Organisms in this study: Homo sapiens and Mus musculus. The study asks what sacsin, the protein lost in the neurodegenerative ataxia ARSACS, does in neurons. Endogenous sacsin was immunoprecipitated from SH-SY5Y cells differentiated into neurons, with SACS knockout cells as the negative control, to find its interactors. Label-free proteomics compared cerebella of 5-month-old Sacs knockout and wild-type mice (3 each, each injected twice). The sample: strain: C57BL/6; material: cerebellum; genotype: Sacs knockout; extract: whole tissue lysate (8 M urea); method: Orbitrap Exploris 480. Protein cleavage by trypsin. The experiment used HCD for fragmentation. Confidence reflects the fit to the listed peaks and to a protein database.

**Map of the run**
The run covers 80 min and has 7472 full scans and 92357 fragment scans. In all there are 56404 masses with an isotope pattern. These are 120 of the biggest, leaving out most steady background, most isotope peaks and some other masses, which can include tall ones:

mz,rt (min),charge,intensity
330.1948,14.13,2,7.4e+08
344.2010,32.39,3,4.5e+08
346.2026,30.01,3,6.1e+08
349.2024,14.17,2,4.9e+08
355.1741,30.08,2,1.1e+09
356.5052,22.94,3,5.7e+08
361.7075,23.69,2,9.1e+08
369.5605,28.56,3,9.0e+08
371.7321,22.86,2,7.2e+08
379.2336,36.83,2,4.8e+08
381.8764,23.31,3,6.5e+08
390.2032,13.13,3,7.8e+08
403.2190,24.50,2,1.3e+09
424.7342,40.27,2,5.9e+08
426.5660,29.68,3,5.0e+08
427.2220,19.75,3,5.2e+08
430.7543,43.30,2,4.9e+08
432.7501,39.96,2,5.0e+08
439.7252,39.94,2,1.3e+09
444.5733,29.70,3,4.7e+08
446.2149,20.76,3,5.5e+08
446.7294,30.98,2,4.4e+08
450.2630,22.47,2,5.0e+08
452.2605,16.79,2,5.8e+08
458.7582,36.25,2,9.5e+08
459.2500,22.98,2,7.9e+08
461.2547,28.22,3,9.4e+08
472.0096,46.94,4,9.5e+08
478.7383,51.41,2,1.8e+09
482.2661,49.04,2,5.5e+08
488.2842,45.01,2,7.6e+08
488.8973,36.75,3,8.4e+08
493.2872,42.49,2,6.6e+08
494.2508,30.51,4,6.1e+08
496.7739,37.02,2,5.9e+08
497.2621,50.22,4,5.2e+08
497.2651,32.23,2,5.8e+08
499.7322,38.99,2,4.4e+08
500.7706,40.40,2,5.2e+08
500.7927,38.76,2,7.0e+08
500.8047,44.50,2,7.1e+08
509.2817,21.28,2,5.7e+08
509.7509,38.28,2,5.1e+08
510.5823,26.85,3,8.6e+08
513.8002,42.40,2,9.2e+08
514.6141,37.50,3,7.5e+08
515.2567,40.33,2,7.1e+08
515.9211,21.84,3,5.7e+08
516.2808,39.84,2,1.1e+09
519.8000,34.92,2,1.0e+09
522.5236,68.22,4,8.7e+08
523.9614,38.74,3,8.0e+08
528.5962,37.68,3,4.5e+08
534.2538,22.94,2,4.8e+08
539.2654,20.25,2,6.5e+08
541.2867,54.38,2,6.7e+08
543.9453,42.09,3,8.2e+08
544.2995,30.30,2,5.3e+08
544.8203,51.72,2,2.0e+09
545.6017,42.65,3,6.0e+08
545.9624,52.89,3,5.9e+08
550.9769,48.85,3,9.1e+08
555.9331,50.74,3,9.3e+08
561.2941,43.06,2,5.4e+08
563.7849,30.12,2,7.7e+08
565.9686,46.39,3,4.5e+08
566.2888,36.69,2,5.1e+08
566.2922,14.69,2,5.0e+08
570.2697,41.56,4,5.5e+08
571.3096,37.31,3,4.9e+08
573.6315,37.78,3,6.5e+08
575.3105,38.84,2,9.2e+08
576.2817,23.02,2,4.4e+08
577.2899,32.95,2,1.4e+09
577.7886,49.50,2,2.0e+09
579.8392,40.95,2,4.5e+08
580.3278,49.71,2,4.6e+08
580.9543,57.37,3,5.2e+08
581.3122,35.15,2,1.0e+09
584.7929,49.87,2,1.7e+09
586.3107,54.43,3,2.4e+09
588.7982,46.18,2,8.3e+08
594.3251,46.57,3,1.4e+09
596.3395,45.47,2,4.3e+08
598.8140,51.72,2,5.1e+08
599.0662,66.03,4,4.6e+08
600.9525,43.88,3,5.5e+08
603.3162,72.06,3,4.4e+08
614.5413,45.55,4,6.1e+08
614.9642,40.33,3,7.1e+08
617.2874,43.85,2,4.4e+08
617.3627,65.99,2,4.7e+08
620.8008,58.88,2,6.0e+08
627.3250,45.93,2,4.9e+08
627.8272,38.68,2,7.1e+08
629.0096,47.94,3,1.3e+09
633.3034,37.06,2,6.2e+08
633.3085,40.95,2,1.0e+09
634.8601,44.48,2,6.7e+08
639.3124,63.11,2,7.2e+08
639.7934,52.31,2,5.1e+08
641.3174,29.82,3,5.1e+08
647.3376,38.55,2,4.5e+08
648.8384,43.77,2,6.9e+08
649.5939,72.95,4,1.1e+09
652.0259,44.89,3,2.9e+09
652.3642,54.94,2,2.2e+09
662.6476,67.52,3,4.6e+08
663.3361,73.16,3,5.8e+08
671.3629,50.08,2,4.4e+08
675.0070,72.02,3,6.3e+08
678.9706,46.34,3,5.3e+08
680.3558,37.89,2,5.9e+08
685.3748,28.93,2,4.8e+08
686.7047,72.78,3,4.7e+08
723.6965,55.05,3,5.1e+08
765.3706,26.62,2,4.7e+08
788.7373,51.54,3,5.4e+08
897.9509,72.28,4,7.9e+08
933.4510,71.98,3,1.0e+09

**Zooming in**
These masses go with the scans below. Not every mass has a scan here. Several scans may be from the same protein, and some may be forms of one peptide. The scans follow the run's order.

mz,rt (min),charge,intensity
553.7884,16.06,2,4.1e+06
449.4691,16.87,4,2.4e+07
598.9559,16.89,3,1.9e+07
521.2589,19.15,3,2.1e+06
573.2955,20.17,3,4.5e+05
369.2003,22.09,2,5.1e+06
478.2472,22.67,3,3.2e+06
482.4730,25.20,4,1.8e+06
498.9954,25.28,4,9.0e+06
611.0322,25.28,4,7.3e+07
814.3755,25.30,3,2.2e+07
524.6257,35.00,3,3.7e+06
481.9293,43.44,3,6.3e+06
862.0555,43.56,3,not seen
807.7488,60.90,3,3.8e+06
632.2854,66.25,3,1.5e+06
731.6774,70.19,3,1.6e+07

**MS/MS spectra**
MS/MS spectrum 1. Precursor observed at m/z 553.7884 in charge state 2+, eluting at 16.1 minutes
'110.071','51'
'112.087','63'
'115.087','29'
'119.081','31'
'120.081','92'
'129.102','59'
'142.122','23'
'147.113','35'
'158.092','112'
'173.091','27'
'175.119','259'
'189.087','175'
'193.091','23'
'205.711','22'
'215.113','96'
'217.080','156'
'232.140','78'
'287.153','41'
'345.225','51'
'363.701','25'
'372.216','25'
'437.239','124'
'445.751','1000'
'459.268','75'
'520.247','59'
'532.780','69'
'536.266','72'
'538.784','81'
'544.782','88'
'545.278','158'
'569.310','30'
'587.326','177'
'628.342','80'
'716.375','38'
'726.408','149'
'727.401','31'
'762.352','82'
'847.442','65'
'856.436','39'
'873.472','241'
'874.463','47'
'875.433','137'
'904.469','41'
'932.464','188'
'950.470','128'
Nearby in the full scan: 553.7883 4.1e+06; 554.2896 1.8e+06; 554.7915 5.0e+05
Assignments: 175.12 [y1 +R]; 232.14 [y2 +G]; 345.23 [y3 +L]; 459.27 [y4 +N]; 587.33 [y5 +Q]; 372.22 [y6²⁺ +R]; 445.75 [y7²⁺ +F]; 217.08 [b2 +SE]; 520.25 [b4 +FR]; 762.35 [b6 +QN]; 875.43 [b7 +L]; 932.46 [b8 +G]; 158.09 [y1-NH3]; 215.11 [y2-NH3]; 726.41 [y6-NH3]; 363.70 [y6-NH3²⁺]; 873.47 [y7-NH3]; 437.24 [y7-NH3²⁺]; 189.09 [a2]; 847.44 [a7]; 904.47 [a8]; 544.78 [precursor-H2O²⁺]; 545.28 [precursor-NH3²⁺]; 112.09 [imm R-NH3]; 120.08 [imm F]
Top candidate: SEFRQNLGR
ID confidence: 0.99

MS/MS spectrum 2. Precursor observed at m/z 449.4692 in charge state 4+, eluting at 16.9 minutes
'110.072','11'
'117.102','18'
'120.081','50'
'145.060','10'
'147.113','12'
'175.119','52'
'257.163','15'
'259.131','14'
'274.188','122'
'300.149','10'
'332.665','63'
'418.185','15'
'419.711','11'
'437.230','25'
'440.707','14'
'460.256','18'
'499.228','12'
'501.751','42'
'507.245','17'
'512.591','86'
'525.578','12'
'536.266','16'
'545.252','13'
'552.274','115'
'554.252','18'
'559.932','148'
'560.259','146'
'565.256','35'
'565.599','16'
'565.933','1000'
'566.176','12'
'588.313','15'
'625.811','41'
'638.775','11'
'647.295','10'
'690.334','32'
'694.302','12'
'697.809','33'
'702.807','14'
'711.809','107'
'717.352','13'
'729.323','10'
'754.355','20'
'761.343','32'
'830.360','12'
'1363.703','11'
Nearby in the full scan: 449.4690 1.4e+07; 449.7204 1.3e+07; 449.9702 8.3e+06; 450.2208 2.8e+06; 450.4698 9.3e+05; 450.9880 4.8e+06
Assignments: 175.12 [y1 +R]; 274.19 [y2 +V]; 460.26 [y4 +GE]; 588.31 [y5 +Q]; 717.35 [y6 +E]; 437.23 [y7²⁺ +R]; 501.75 [y8²⁺ +E]; 552.27 [y9²⁺ +T]; 625.81 [y10²⁺ +F]; 690.33 [y11²⁺ +E]; 512.59 [y12³⁺ +R]; 565.93 [y13³⁺ +C(+57.02)]; 545.25 [b4]; 761.34 [b12²⁺]; 257.16 [y2-NH3]; 120.08 [imm F]
Top candidate: VC(+57.02)REFTEREQGEVR
ID confidence: 0.99

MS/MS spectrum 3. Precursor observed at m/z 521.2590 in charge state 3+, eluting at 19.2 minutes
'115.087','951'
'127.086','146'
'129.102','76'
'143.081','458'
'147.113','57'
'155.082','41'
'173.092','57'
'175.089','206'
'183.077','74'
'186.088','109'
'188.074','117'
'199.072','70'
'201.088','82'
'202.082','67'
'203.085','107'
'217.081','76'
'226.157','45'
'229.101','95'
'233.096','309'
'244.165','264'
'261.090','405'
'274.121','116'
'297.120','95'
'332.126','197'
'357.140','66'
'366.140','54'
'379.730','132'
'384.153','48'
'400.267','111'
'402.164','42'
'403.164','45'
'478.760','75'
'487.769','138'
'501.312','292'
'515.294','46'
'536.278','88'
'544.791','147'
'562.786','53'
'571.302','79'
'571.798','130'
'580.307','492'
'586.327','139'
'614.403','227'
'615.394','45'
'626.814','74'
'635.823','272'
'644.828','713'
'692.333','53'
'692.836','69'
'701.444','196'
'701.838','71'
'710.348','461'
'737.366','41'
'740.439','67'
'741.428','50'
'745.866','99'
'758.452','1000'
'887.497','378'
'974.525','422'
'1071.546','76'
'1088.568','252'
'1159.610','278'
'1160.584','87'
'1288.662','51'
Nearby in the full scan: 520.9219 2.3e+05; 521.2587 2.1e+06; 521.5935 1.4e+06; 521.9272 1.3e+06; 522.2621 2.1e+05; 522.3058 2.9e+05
Assignments: 147.11 [y1 +K]; 244.17 [y2 +P]; 400.27 [y3 +R]; 501.31 [y4 +T]; 614.40 [y5 +L]; 758.45 [y7 +GS]; 379.73 [y7²⁺]; 887.50 [y8 +E]; 974.53 [y9 +S]; 487.77 [y9²⁺]; 1088.57 [y10 +N]; 544.79 [y10²⁺]; 1159.61 [y11 +A]; 580.31 [y11²⁺]; 1288.66 [y12 +E]; 644.83 [y12²⁺]; 710.35 [y13²⁺ +M]; 745.87 [y14²⁺ +A]; 143.08 [b2 +AA]; 274.12 [b3 +M]; 403.16 [b4 +E]; 129.10 [y1-H2O]; 226.16 [y2-H2O]; 740.44 [y7-H2O]; 741.43 [y7-NH3]; 478.76 [y9-H2O²⁺]; 1071.55 [y10-NH3]; 536.28 [y10-NH3²⁺]; 571.30 [y11-H2O²⁺]; 571.80 [y11-NH3²⁺]; 635.82 [y12-H2O²⁺]; 701.84 [y13-NH3²⁺]; 115.09 [a2]; 173.09 [int(EA-CO)]; 175.09 [int(AM-CO)]; 183.08 [int(EA-H2O)]; 186.09 [int(AN)]; 199.07 [int(SE-H2O)]; 201.09 [int(EA)]; 202.08 [int(NS)]; 203.09 [int(AM)]; 217.08 [int(SE)]; 233.10 [int(ME-CO)]; 261.09 [int(ME)]; 332.13 [int(AME)]; 402.16 [int(EANS)]
Top candidate: AAMEANSEGSLTRPK
ID confidence: 0.99

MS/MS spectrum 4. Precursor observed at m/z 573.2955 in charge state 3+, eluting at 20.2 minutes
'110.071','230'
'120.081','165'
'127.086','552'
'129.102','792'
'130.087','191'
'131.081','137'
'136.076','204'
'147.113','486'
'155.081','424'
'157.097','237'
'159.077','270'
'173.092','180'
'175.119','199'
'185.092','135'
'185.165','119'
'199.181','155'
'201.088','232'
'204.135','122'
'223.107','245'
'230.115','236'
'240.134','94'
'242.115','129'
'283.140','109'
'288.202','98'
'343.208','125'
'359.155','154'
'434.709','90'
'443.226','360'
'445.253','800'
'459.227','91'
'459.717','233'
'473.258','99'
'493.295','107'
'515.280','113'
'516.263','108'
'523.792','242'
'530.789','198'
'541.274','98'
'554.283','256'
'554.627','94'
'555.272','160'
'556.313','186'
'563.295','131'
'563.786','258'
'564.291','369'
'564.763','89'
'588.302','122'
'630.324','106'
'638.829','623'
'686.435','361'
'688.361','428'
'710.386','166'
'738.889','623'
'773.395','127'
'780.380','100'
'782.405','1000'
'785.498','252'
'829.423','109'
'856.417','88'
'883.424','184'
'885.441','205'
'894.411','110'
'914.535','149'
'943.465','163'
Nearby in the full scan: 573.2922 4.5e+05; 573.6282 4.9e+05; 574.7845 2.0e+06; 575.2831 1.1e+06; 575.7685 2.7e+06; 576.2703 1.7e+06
Assignments: 175.12 [y1 +R]; 530.79 [y8²⁺]; 588.30 [y9²⁺ +D]; 638.83 [y10²⁺ +T]; 688.36 [y11²⁺ +V]; 738.89 [y12²⁺ +T]; 782.41 [y13²⁺ +S]; 155.08 [b2 +GP]; 242.12 [b3 +S]; 630.32 [y10-NH3²⁺]; 773.40 [y13-H2O²⁺]; 127.09 [a2]
Top candidate: GPSTVTDLEETKRER
ID confidence: 0.99

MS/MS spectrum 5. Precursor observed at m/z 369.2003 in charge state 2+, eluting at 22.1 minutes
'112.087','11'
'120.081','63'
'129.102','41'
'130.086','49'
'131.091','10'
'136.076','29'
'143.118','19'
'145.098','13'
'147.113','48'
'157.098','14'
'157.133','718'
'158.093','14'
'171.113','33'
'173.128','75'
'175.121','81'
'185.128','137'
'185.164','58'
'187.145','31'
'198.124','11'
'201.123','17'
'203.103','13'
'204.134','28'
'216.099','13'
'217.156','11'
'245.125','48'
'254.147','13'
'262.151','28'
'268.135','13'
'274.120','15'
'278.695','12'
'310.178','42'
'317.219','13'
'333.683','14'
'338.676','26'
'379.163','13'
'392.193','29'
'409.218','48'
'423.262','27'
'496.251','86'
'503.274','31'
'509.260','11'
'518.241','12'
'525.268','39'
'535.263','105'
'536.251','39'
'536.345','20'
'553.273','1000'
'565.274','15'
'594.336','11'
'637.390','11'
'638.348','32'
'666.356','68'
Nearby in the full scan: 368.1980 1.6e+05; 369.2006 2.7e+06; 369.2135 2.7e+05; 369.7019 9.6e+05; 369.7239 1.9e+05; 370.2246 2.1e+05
Assignments: 175.12 [y1 +R]; 262.15 [y2 +S]; 409.22 [y3 +F]; 496.25 [y4 +S]; 553.27 [y5 +G]; 666.36 [y6 +L]; 333.68 [y6²⁺]; 185.13 [b2 +AL]; 158.09 [y1-NH3]; 245.13 [y2-NH3]; 392.19 [y3-NH3]; 535.26 [y5-H2O]; 536.25 [y5-NH3]; 268.14 [y5-H2O²⁺]; 157.13 [a2]; 143.12 [int(LG-CO)]; 171.11 [int(LG)]; 379.16 [int(GSFS)]; 112.09 [imm R-NH3]; 120.08 [imm F]
Top candidate: ALGSFSR
ID confidence: 0.99

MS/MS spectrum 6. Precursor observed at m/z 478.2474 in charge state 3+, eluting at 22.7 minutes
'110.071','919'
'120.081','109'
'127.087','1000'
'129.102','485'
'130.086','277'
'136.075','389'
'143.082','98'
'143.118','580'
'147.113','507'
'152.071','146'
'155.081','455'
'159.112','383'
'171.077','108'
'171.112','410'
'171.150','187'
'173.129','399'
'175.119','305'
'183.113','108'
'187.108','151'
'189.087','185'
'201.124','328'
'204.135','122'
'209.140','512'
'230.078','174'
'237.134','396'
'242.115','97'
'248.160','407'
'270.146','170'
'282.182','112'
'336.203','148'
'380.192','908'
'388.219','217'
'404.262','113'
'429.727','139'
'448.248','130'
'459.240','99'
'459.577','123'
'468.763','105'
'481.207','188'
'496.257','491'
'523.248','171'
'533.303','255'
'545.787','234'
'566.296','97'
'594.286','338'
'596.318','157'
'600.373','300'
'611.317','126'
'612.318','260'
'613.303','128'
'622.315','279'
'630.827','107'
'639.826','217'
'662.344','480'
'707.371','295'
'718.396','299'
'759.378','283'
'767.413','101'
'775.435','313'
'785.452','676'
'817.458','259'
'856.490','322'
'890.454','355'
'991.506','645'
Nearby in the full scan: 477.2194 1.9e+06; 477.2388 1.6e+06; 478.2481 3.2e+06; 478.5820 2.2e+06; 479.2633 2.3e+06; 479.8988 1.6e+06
Relative to scan 4, the neutral mass is about 285.14 Da lighter. The peaks in common include that scan's b2, b3 and y1. Moved by the same mass, divided by the ion's charge: that scan's y8²⁺ to 388.22 (y6²⁺ here), y10²⁺ to 496.26 (y8²⁺ here), y11²⁺ to 545.79 (y9²⁺ here), y12²⁺ to 596.32 (y10²⁺ here), y13²⁺ to 639.83 (y11²⁺ here).
Assignments: 175.12 [y1 +R]; 404.26 [y3 +TK]; 533.30 [y4 +E]; 662.34 [y5 +E]; 775.44 [y6 +L]; 388.22 [y6²⁺]; 890.45 [y7 +D]; 991.51 [y8 +T]; 496.26 [y8²⁺]; 545.79 [y9²⁺ +V]; 596.32 [y10²⁺ +T]; 639.83 [y11²⁺ +S]; 459.24 [y12³⁺ +P]; 155.08 [b2 +GP]; 242.12 [b3 +S]; 630.83 [y11-H2O²⁺]; 127.09 [a2]; 459.58 [y12³⁺+i]
Top candidate: GPSTVTDLEETKR
ID confidence: 0.99

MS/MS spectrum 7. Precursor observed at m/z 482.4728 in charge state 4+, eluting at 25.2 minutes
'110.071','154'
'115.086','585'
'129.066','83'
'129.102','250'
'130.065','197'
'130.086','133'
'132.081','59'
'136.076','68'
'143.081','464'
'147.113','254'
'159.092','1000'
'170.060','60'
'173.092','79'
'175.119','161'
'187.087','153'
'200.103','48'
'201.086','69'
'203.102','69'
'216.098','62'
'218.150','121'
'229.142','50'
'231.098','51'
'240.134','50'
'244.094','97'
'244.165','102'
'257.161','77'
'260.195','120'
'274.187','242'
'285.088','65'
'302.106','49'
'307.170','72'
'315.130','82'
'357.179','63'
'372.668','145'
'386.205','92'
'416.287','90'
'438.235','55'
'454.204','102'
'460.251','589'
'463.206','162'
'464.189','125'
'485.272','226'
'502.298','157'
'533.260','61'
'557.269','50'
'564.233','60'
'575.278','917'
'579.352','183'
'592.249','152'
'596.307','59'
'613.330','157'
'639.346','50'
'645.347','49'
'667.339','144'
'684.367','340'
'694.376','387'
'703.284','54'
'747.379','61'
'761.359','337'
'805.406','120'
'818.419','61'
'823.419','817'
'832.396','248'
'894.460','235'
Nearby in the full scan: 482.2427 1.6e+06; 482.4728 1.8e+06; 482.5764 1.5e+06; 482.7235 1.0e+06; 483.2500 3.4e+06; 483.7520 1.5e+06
Assignments: 175.12 [y1 +R]; 463.21 [y4 +GQC]; 592.25 [y5 +E]; 244.09 [b2 +NE]; 315.13 [b3 +A]; 761.36 [b15²⁺]; 703.28 [y6-NH3]; 216.10 [a2]; 110.07 [imm H]
Top candidate: NEAIQAAHDSVAQEGQCR
ID confidence: 0.85

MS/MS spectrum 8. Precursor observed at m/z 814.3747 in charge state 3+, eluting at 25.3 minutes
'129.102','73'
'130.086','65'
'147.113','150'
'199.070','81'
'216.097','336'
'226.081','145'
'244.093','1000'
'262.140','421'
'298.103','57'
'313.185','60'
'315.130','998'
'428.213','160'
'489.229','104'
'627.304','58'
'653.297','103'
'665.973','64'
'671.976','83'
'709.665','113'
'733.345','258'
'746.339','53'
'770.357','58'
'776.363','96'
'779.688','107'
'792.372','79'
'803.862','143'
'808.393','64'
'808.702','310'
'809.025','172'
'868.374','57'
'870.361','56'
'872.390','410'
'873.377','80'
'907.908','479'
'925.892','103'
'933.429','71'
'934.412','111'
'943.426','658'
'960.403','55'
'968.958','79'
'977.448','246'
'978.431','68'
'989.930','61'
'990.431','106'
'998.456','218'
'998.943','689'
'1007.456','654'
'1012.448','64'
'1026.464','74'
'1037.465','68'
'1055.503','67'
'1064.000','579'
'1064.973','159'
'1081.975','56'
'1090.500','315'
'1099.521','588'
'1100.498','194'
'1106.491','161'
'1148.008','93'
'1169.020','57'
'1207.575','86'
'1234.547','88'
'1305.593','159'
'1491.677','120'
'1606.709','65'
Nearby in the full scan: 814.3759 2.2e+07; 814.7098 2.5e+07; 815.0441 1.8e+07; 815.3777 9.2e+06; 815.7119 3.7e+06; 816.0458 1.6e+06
Relative to scan 7, the neutral mass is about 514.24 Da heavier. Shared peaks include that scan's b2 and b3. Moved by the same mass: scan 7's y4 to 977.45 (y8 here), y5 to 1106.49 (y9 here).
Assignments: 147.11 [y1 +K]; 262.14 [y2 +D]; 792.37 [y6]; 977.45 [y8 +GQ]; 489.23 [y8²⁺]; 1106.49 [y9 +E]; 1234.55 [y10 +Q]; 1305.59 [y11 +A]; 653.30 [y11²⁺]; 1491.68 [y13 +SV]; 1606.71 [y14 +D]; 803.86 [y14²⁺]; 872.39 [y15²⁺ +H]; 907.91 [y16²⁺ +A]; 943.43 [y17²⁺ +A]; 1007.46 [y18²⁺ +Q]; 1064.00 [y19²⁺ +I]; 709.67 [y19³⁺]; 1099.52 [y20²⁺ +A]; 733.35 [y20³⁺]; 776.36 [y21³⁺ +E]; 244.09 [b2 +NE]; 315.13 [b3 +A]; 428.21 [b4 +I]; 627.30 [b6 +QA]; 1037.47 [b10]; 1207.58 [b12 +VA]; 1090.50 [b20²⁺]; 1148.01 [b21²⁺ +D]; 129.10 [y1-H2O]; 130.09 [y1-NH3]; 998.46 [y18-H2O²⁺]; 998.94 [y18-NH3²⁺]; 226.08 [b2-H2O]; 298.10 [b3-NH3]; 1081.98 [b20-NH3²⁺]; 216.10 [a2]; 808.70 [precursor-NH3³⁺]; 313.19 [int(AIQ)]
Top candidate: NEAIQAAHDSVAQEGQC(+57.02)RVDDK
ID confidence: 0.99

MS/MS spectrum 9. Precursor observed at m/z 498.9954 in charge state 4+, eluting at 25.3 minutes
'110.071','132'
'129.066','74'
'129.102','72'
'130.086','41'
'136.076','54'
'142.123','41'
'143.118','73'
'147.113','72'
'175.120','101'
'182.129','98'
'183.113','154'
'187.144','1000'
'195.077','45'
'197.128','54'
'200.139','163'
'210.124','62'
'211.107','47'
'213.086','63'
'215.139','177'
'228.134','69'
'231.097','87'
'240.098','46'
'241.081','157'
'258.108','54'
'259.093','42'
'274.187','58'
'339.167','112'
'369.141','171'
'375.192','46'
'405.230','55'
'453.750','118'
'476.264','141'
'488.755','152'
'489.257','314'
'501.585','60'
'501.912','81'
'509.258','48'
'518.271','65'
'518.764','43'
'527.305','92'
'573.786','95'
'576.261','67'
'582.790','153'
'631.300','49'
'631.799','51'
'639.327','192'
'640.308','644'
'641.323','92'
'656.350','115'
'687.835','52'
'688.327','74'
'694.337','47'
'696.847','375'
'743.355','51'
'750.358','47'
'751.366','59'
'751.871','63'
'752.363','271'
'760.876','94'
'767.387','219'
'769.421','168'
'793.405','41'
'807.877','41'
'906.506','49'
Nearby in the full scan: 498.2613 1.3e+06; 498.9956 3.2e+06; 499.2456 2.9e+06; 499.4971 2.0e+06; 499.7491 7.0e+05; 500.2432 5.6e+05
Assignments: 147.11 [y1 +K]; 527.31 [y4 +SHR]; 656.35 [y5 +E]; 769.42 [y6 +L]; 453.75 [y7²⁺ +H]; 518.27 [y8²⁺ +E]; 582.79 [y9²⁺ +E]; 640.31 [y10²⁺ +D]; 696.85 [y11²⁺ +L]; 760.88 [y12²⁺ +Q]; 215.14 [b2 +TI]; 129.10 [y1-H2O]; 130.09 [y1-NH3]; 639.33 [y5-NH3]; 509.26 [y8-H2O²⁺]; 573.79 [y9-H2O²⁺]; 631.80 [y10-NH3²⁺]; 687.84 [y11-H2O²⁺]; 688.33 [y11-NH3²⁺]; 751.87 [y12-H2O²⁺]; 752.36 [y12-NH3²⁺]; 197.13 [b2-H2O]; 187.14 [a2]; 231.10 [int(EE-CO)]; 240.10 [int(EQ-H2O)]; 241.08 [int(EE-H2O)]; 258.11 [int(EQ)]; 259.09 [int(EE)]; 110.07 [imm H]
Top candidate: TIEEQLDEEHLESHRK
ID confidence: 0.99

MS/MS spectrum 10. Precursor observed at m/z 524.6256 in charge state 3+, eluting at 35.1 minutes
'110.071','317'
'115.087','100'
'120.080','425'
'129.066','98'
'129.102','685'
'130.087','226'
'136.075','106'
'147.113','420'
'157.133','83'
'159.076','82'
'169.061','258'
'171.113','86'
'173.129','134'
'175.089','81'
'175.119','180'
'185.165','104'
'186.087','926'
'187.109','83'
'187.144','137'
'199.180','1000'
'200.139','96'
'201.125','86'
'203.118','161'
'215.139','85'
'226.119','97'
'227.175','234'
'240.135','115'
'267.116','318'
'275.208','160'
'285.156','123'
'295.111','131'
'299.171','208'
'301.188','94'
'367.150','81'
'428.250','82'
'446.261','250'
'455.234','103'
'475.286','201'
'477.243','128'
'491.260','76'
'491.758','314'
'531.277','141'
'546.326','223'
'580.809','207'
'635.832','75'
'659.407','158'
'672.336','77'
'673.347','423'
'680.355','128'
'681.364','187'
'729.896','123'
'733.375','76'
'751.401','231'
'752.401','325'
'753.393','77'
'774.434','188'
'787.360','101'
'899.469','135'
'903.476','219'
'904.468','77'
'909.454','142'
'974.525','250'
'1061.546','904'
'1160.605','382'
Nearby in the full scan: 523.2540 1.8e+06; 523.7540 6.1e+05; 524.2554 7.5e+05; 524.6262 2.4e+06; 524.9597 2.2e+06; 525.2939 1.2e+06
Assignments: 147.11 [y1 +K]; 275.21 [y2 +K]; 475.29 [y4 +AE]; 546.33 [y5 +A]; 659.41 [y6 +L]; 774.43 [y7 +D]; 903.48 [y8 +E]; 1061.55 [y10 +SA]; 531.28 [y10²⁺]; 1160.61 [y11 +V]; 580.81 [y11²⁺]; 673.35 [y13²⁺ +GQ]; 729.90 [y14²⁺ +L]; 227.18 [b2 +LL]; 129.10 [y1-H2O]; 130.09 [y1-NH3]; 635.83 [y12-H2O²⁺]; 199.18 [a2]; 159.08 [int(SA)]; 171.11 [int(LG)]; 186.09 [int(GQ)]; 187.11 [int(VS)]; 285.16 [int(GQV)]; 299.17 [int(LGQ)]
Top candidate: LLGQVSAEDLAAEKK
ID confidence: 0.99

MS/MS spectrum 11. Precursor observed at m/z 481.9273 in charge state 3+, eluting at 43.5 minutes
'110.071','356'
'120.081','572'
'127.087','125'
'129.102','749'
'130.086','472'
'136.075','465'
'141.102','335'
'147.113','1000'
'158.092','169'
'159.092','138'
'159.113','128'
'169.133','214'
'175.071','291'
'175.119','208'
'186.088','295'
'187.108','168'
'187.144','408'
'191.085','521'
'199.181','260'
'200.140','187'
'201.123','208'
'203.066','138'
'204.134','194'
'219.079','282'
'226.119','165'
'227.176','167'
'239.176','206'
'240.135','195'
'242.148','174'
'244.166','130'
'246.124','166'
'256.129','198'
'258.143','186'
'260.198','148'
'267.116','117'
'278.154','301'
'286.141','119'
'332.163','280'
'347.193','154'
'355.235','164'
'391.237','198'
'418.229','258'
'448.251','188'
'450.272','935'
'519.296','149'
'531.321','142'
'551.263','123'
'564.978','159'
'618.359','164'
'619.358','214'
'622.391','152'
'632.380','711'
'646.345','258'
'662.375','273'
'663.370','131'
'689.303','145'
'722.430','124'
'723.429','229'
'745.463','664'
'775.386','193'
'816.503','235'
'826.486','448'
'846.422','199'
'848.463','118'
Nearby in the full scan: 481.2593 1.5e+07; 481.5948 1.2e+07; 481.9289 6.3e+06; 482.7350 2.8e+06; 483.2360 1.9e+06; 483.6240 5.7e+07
Against scan 10, this peptide measures about 128.09 Da lighter. Shared peaks include scan 10's b2 and y1. Shifted by that mass: that scan's y4 to 347.19 (y3 here), y5 to 418.23 (y4 here), y6 to 531.32 (y5 here), y7 to 646.35 (y6 here), y8 to 775.39 (y7 here).
Assignments: 147.11 [y1 +K]; 347.19 [y3 +AE]; 418.23 [y4 +A]; 531.32 [y5 +L]; 646.35 [y6 +D]; 775.39 [y7 +E]; 846.42 [y8 +A]; 227.18 [b2 +LL]; 129.10 [y1-H2O]; 130.09 [y1-NH3]; 258.14 [y2-H2O]; 199.18 [a2]
Top candidate: LLGQVSAEDLAAEK
ID confidence: 0.99

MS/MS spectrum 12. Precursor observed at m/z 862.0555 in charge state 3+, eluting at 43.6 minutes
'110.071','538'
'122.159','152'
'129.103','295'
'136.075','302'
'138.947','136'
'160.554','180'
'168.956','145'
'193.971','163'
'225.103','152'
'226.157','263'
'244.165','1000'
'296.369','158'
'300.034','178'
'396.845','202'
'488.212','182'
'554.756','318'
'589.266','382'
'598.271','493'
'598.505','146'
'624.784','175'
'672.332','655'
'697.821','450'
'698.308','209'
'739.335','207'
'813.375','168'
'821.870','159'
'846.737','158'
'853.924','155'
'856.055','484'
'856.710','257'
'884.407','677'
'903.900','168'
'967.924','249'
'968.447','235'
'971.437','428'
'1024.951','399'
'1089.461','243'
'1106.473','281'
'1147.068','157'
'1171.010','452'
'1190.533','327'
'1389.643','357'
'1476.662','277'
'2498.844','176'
Assignments: 244.17 [y2 +PK]; 1190.53 [y9]; 1389.64 [y11 +AQ]; 1476.66 [y12 +S]; 488.21 [b4]; 672.33 [b6 +AL]; 884.41 [b8 +PD]; 971.44 [b9 +S]; 554.76 [b10²⁺ +H]; 598.27 [b11²⁺ +S]; 697.82 [b13²⁺ +AQ]; 821.87 [b15²⁺ +TF]; 967.92 [b17²⁺ +YE]; 1024.95 [b18²⁺ +N]; 1106.47 [b19²⁺ +Y]; 1171.01 [b20²⁺ +E]; 129.10 [y1-H2O]; 226.16 [y2-H2O]; 589.27 [b11-H2O²⁺]; 624.78 [b12-H2O²⁺]; 739.34 [b14-H2O²⁺]; 813.38 [b15-NH3²⁺]; 856.06 [precursor-H2O³⁺]; 110.07 [imm H]; 136.08 [imm Y]
Top candidate: TRDDALPDSHSAQTFYENYEPK
ID confidence: 0.98

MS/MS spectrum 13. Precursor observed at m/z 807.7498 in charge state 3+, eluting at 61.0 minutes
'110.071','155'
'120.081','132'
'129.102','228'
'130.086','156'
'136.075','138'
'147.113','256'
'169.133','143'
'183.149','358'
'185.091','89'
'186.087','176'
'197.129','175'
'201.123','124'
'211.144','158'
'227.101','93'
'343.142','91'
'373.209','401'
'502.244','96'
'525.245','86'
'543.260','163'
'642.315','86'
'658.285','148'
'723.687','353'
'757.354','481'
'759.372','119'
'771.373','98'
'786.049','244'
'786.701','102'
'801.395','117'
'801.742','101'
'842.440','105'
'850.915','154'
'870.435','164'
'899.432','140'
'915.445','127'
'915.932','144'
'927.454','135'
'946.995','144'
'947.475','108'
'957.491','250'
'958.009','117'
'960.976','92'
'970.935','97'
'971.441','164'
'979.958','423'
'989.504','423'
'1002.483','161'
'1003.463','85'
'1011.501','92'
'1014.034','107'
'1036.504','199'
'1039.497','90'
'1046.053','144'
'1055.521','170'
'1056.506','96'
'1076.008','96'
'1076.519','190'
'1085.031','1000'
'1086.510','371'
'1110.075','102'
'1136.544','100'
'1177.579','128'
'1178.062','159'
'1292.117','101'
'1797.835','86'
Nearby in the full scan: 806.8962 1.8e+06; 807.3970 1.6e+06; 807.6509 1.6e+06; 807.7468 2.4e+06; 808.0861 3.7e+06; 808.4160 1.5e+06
Assignments: 1039.50 [y8]; 1136.54 [y9 +P]; 960.98 [y15²⁺]; 989.50 [y16²⁺ +G]; 1046.05 [y17²⁺ +I]; 1110.08 [y18²⁺ +Q]; 759.37 [y12-NH3²⁺]; 185.09 [b2-H2O]; 757.35 [b7-NH3]; 870.44 [b8-NH3]; 801.74 [precursor-H2O³⁺]; 136.08 [imm Y]
Top candidate: TTQIGC(+57.02)LLRLEPNLQAQM(+15.99)YR
ID confidence: 0.90
Probable second peptide in the scan: VPMNTVDLGQPIEEWRDLQGGEKEEPEK, charge 4, m/z 806.64; its peaks: 147.11 [y1]; 197.13 [b2]; 373.21 [y3]; 543.26 [b5]; 927.45 [b9]; 1055.52 [b10]

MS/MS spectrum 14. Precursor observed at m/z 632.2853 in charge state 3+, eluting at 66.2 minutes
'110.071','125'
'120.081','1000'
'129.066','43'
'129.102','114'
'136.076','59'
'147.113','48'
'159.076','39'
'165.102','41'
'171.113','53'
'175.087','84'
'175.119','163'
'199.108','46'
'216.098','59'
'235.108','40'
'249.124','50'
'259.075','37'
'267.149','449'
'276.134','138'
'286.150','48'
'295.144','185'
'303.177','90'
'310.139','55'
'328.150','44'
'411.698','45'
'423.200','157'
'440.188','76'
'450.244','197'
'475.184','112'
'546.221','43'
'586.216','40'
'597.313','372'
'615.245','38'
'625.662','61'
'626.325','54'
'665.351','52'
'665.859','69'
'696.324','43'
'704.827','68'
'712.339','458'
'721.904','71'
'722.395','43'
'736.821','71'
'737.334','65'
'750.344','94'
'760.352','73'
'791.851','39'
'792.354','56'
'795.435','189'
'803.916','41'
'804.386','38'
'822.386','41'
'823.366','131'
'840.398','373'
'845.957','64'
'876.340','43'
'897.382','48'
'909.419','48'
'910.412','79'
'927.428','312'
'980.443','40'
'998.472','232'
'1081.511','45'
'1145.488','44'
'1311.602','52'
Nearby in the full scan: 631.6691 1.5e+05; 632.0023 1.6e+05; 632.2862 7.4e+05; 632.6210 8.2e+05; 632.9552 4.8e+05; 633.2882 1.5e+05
Assignments: 175.12 [y1 +R]; 303.18 [y2 +Q]; 450.24 [y3 +F]; 597.31 [y4 +F]; 712.34 [y5 +D]; 840.40 [y6 +Q]; 927.43 [y7 +S]; 998.47 [y8 +A]; 736.82 [y12²⁺]; 295.14 [b2 +FF]; 423.20 [b3 +Q]; 750.34 [b6 +PTE]; 897.38 [b7 +M(+15.99)]; 286.15 [y2-NH3]; 822.39 [y6-H2O]; 823.37 [y6-NH3]; 411.70 [y6-H2O²⁺]; 909.42 [y7-H2O]; 910.41 [y7-NH3]; 1081.51 [y9-CH4SO]; 704.83 [y12-CH4SO²⁺]; 791.85 [y13-H2O²⁺]; 267.15 [a2]; 159.08 [int(AS)]; 171.11 [int(PT-CO)]; 199.11 [int(PT)]; 216.10 [int(SQ)]; 276.13 [int(FQ)]; 310.14 [int(PTE-H2O)]; 328.15 [int(PTE)]; 475.18 [int(PTEM(+15.99))]; 546.22 [int(PTEM(+15.99)A)]; 120.08 [imm F]; 792.35 [y13-H2O²⁺+i]
Top candidate: FFQPTEM(+15.99)ASQDFFQR
ID confidence: 0.99

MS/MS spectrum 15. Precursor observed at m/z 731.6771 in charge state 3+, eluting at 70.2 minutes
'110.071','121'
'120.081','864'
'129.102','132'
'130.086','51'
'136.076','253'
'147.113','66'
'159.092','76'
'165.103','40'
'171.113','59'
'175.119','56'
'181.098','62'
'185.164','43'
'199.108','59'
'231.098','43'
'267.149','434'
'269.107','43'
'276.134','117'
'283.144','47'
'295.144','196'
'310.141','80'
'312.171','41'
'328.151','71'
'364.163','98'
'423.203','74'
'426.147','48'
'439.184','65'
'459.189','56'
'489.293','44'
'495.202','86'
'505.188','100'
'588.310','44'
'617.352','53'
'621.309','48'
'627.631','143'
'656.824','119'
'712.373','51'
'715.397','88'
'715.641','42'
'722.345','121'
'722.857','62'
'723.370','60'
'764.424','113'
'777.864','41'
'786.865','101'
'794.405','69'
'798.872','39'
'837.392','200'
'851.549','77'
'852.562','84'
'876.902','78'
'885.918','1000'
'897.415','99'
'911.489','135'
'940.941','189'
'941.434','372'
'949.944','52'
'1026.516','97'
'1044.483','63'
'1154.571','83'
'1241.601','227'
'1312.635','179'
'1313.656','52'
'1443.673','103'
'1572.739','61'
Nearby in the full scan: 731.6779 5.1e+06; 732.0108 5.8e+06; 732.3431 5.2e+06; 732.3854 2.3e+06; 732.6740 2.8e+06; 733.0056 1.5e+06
Compared with scan 14, the neutral mass is about 298.18 Da heavier. Shared peaks include scan 14's b2 and b3. Moved by the same mass, divided by the ion's charge: that scan's y12²⁺ to 885.92 (y14²⁺ here).
Assignments: 147.11 [y1 +K]; 489.29 [y3 +RW]; 617.35 [y4 +Q]; 764.42 [y5 +F]; 911.49 [y6 +F]; 1026.52 [y7 +D]; 1154.57 [y8 +Q]; 1241.60 [y9 +S]; 1312.64 [y10 +A]; 656.82 [y10²⁺]; 1443.67 [y11 +M]; 722.35 [y11²⁺]; 1572.74 [y12 +E]; 786.87 [y12²⁺]; 837.39 [y13²⁺ +T]; 885.92 [y14²⁺ +P]; 949.94 [y15²⁺ +Q]; 295.14 [b2 +FF]; 423.20 [b3 +Q]; 621.31 [b5 +PT]; 129.10 [y1-H2O]; 130.09 [y1-NH3]; 777.86 [y12-H2O²⁺]; 876.90 [y14-H2O²⁺]; 940.94 [y15-H2O²⁺]; 941.43 [y15-NH3²⁺]; 267.15 [a2]; 171.11 [int(PT-CO)]; 181.10 [int(PT-H2O)]; 199.11 [int(PT)]; 231.10 [int(TE)]; 276.13 [int(FQ)]; 310.14 [int(PTE-H2O)]; 328.15 [int(PTE)]; 459.19 [int(PTEM)]; 120.08 [imm F]; 159.09 [imm W]
Top candidate: FFQPTEMASQDFFQRWK
ID confidence: 0.99

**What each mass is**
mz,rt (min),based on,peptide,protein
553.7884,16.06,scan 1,SEFRQNLGR,Ap2a2 (or a close relative)
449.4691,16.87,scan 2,VC(+57.02)REFTEREQGEVR,Uchl1
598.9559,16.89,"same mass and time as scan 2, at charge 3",VC(+57.02)REFTEREQGEVR,Uchl1
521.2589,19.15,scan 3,AAMEANSEGSLTRPK,Cplx1
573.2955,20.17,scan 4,GPSTVTDLEETKRER,Ap2a2
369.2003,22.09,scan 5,ALGSFSR,Map4
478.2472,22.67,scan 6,GPSTVTDLEETKR,Ap2a2
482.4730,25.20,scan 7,NEAIQAAHDSVAQEGQCR,Uchl1
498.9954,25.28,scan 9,TIEEQLDEEHLESHRK,Pakap
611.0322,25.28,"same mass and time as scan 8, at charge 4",NEAIQAAHDSVAQEGQC(+57.02)RVDDK,Uchl1
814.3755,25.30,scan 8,NEAIQAAHDSVAQEGQC(+57.02)RVDDK,Uchl1
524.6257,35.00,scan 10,LLGQVSAEDLAAEKK,Blvra
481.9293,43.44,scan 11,LLGQVSAEDLAAEK,Blvra
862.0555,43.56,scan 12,TRDDALPDSHSAQTFYENYEPK,Phkg1
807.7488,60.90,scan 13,TTQIGC(+57.02)LLRLEPNLQAQM(+15.99)YR,Ap2a2
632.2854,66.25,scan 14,FFQPTEM(+15.99)ASQDFFQR,Ap2a2
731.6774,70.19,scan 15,FFQPTEMASQDFFQRWK,Ap2a2

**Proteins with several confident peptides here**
- Scans 1, 4, 6, 13, 14 and 15: 6 peptides of AP-2 complex subunit alpha-2 (Ap2a2, P17427). These scans cover residues 620-634, 728-736, 825-841 and 897-916 of its 938 residues. 1 of the peptides could also come from a close relative.
- Scans 2, 7 and 8: 3 peptides of Ubiquitin carboxyl-terminal hydrolase isozyme L1 (Uchl1, Q9R0P9). These scans cover residues 136-157 and 200-213 of its 223 residues.
- Scans 10 and 11: 2 peptides of Biliverdin reductase A (Blvra, Q9CY64). These scans cover residues 261-275 of its 295 residues.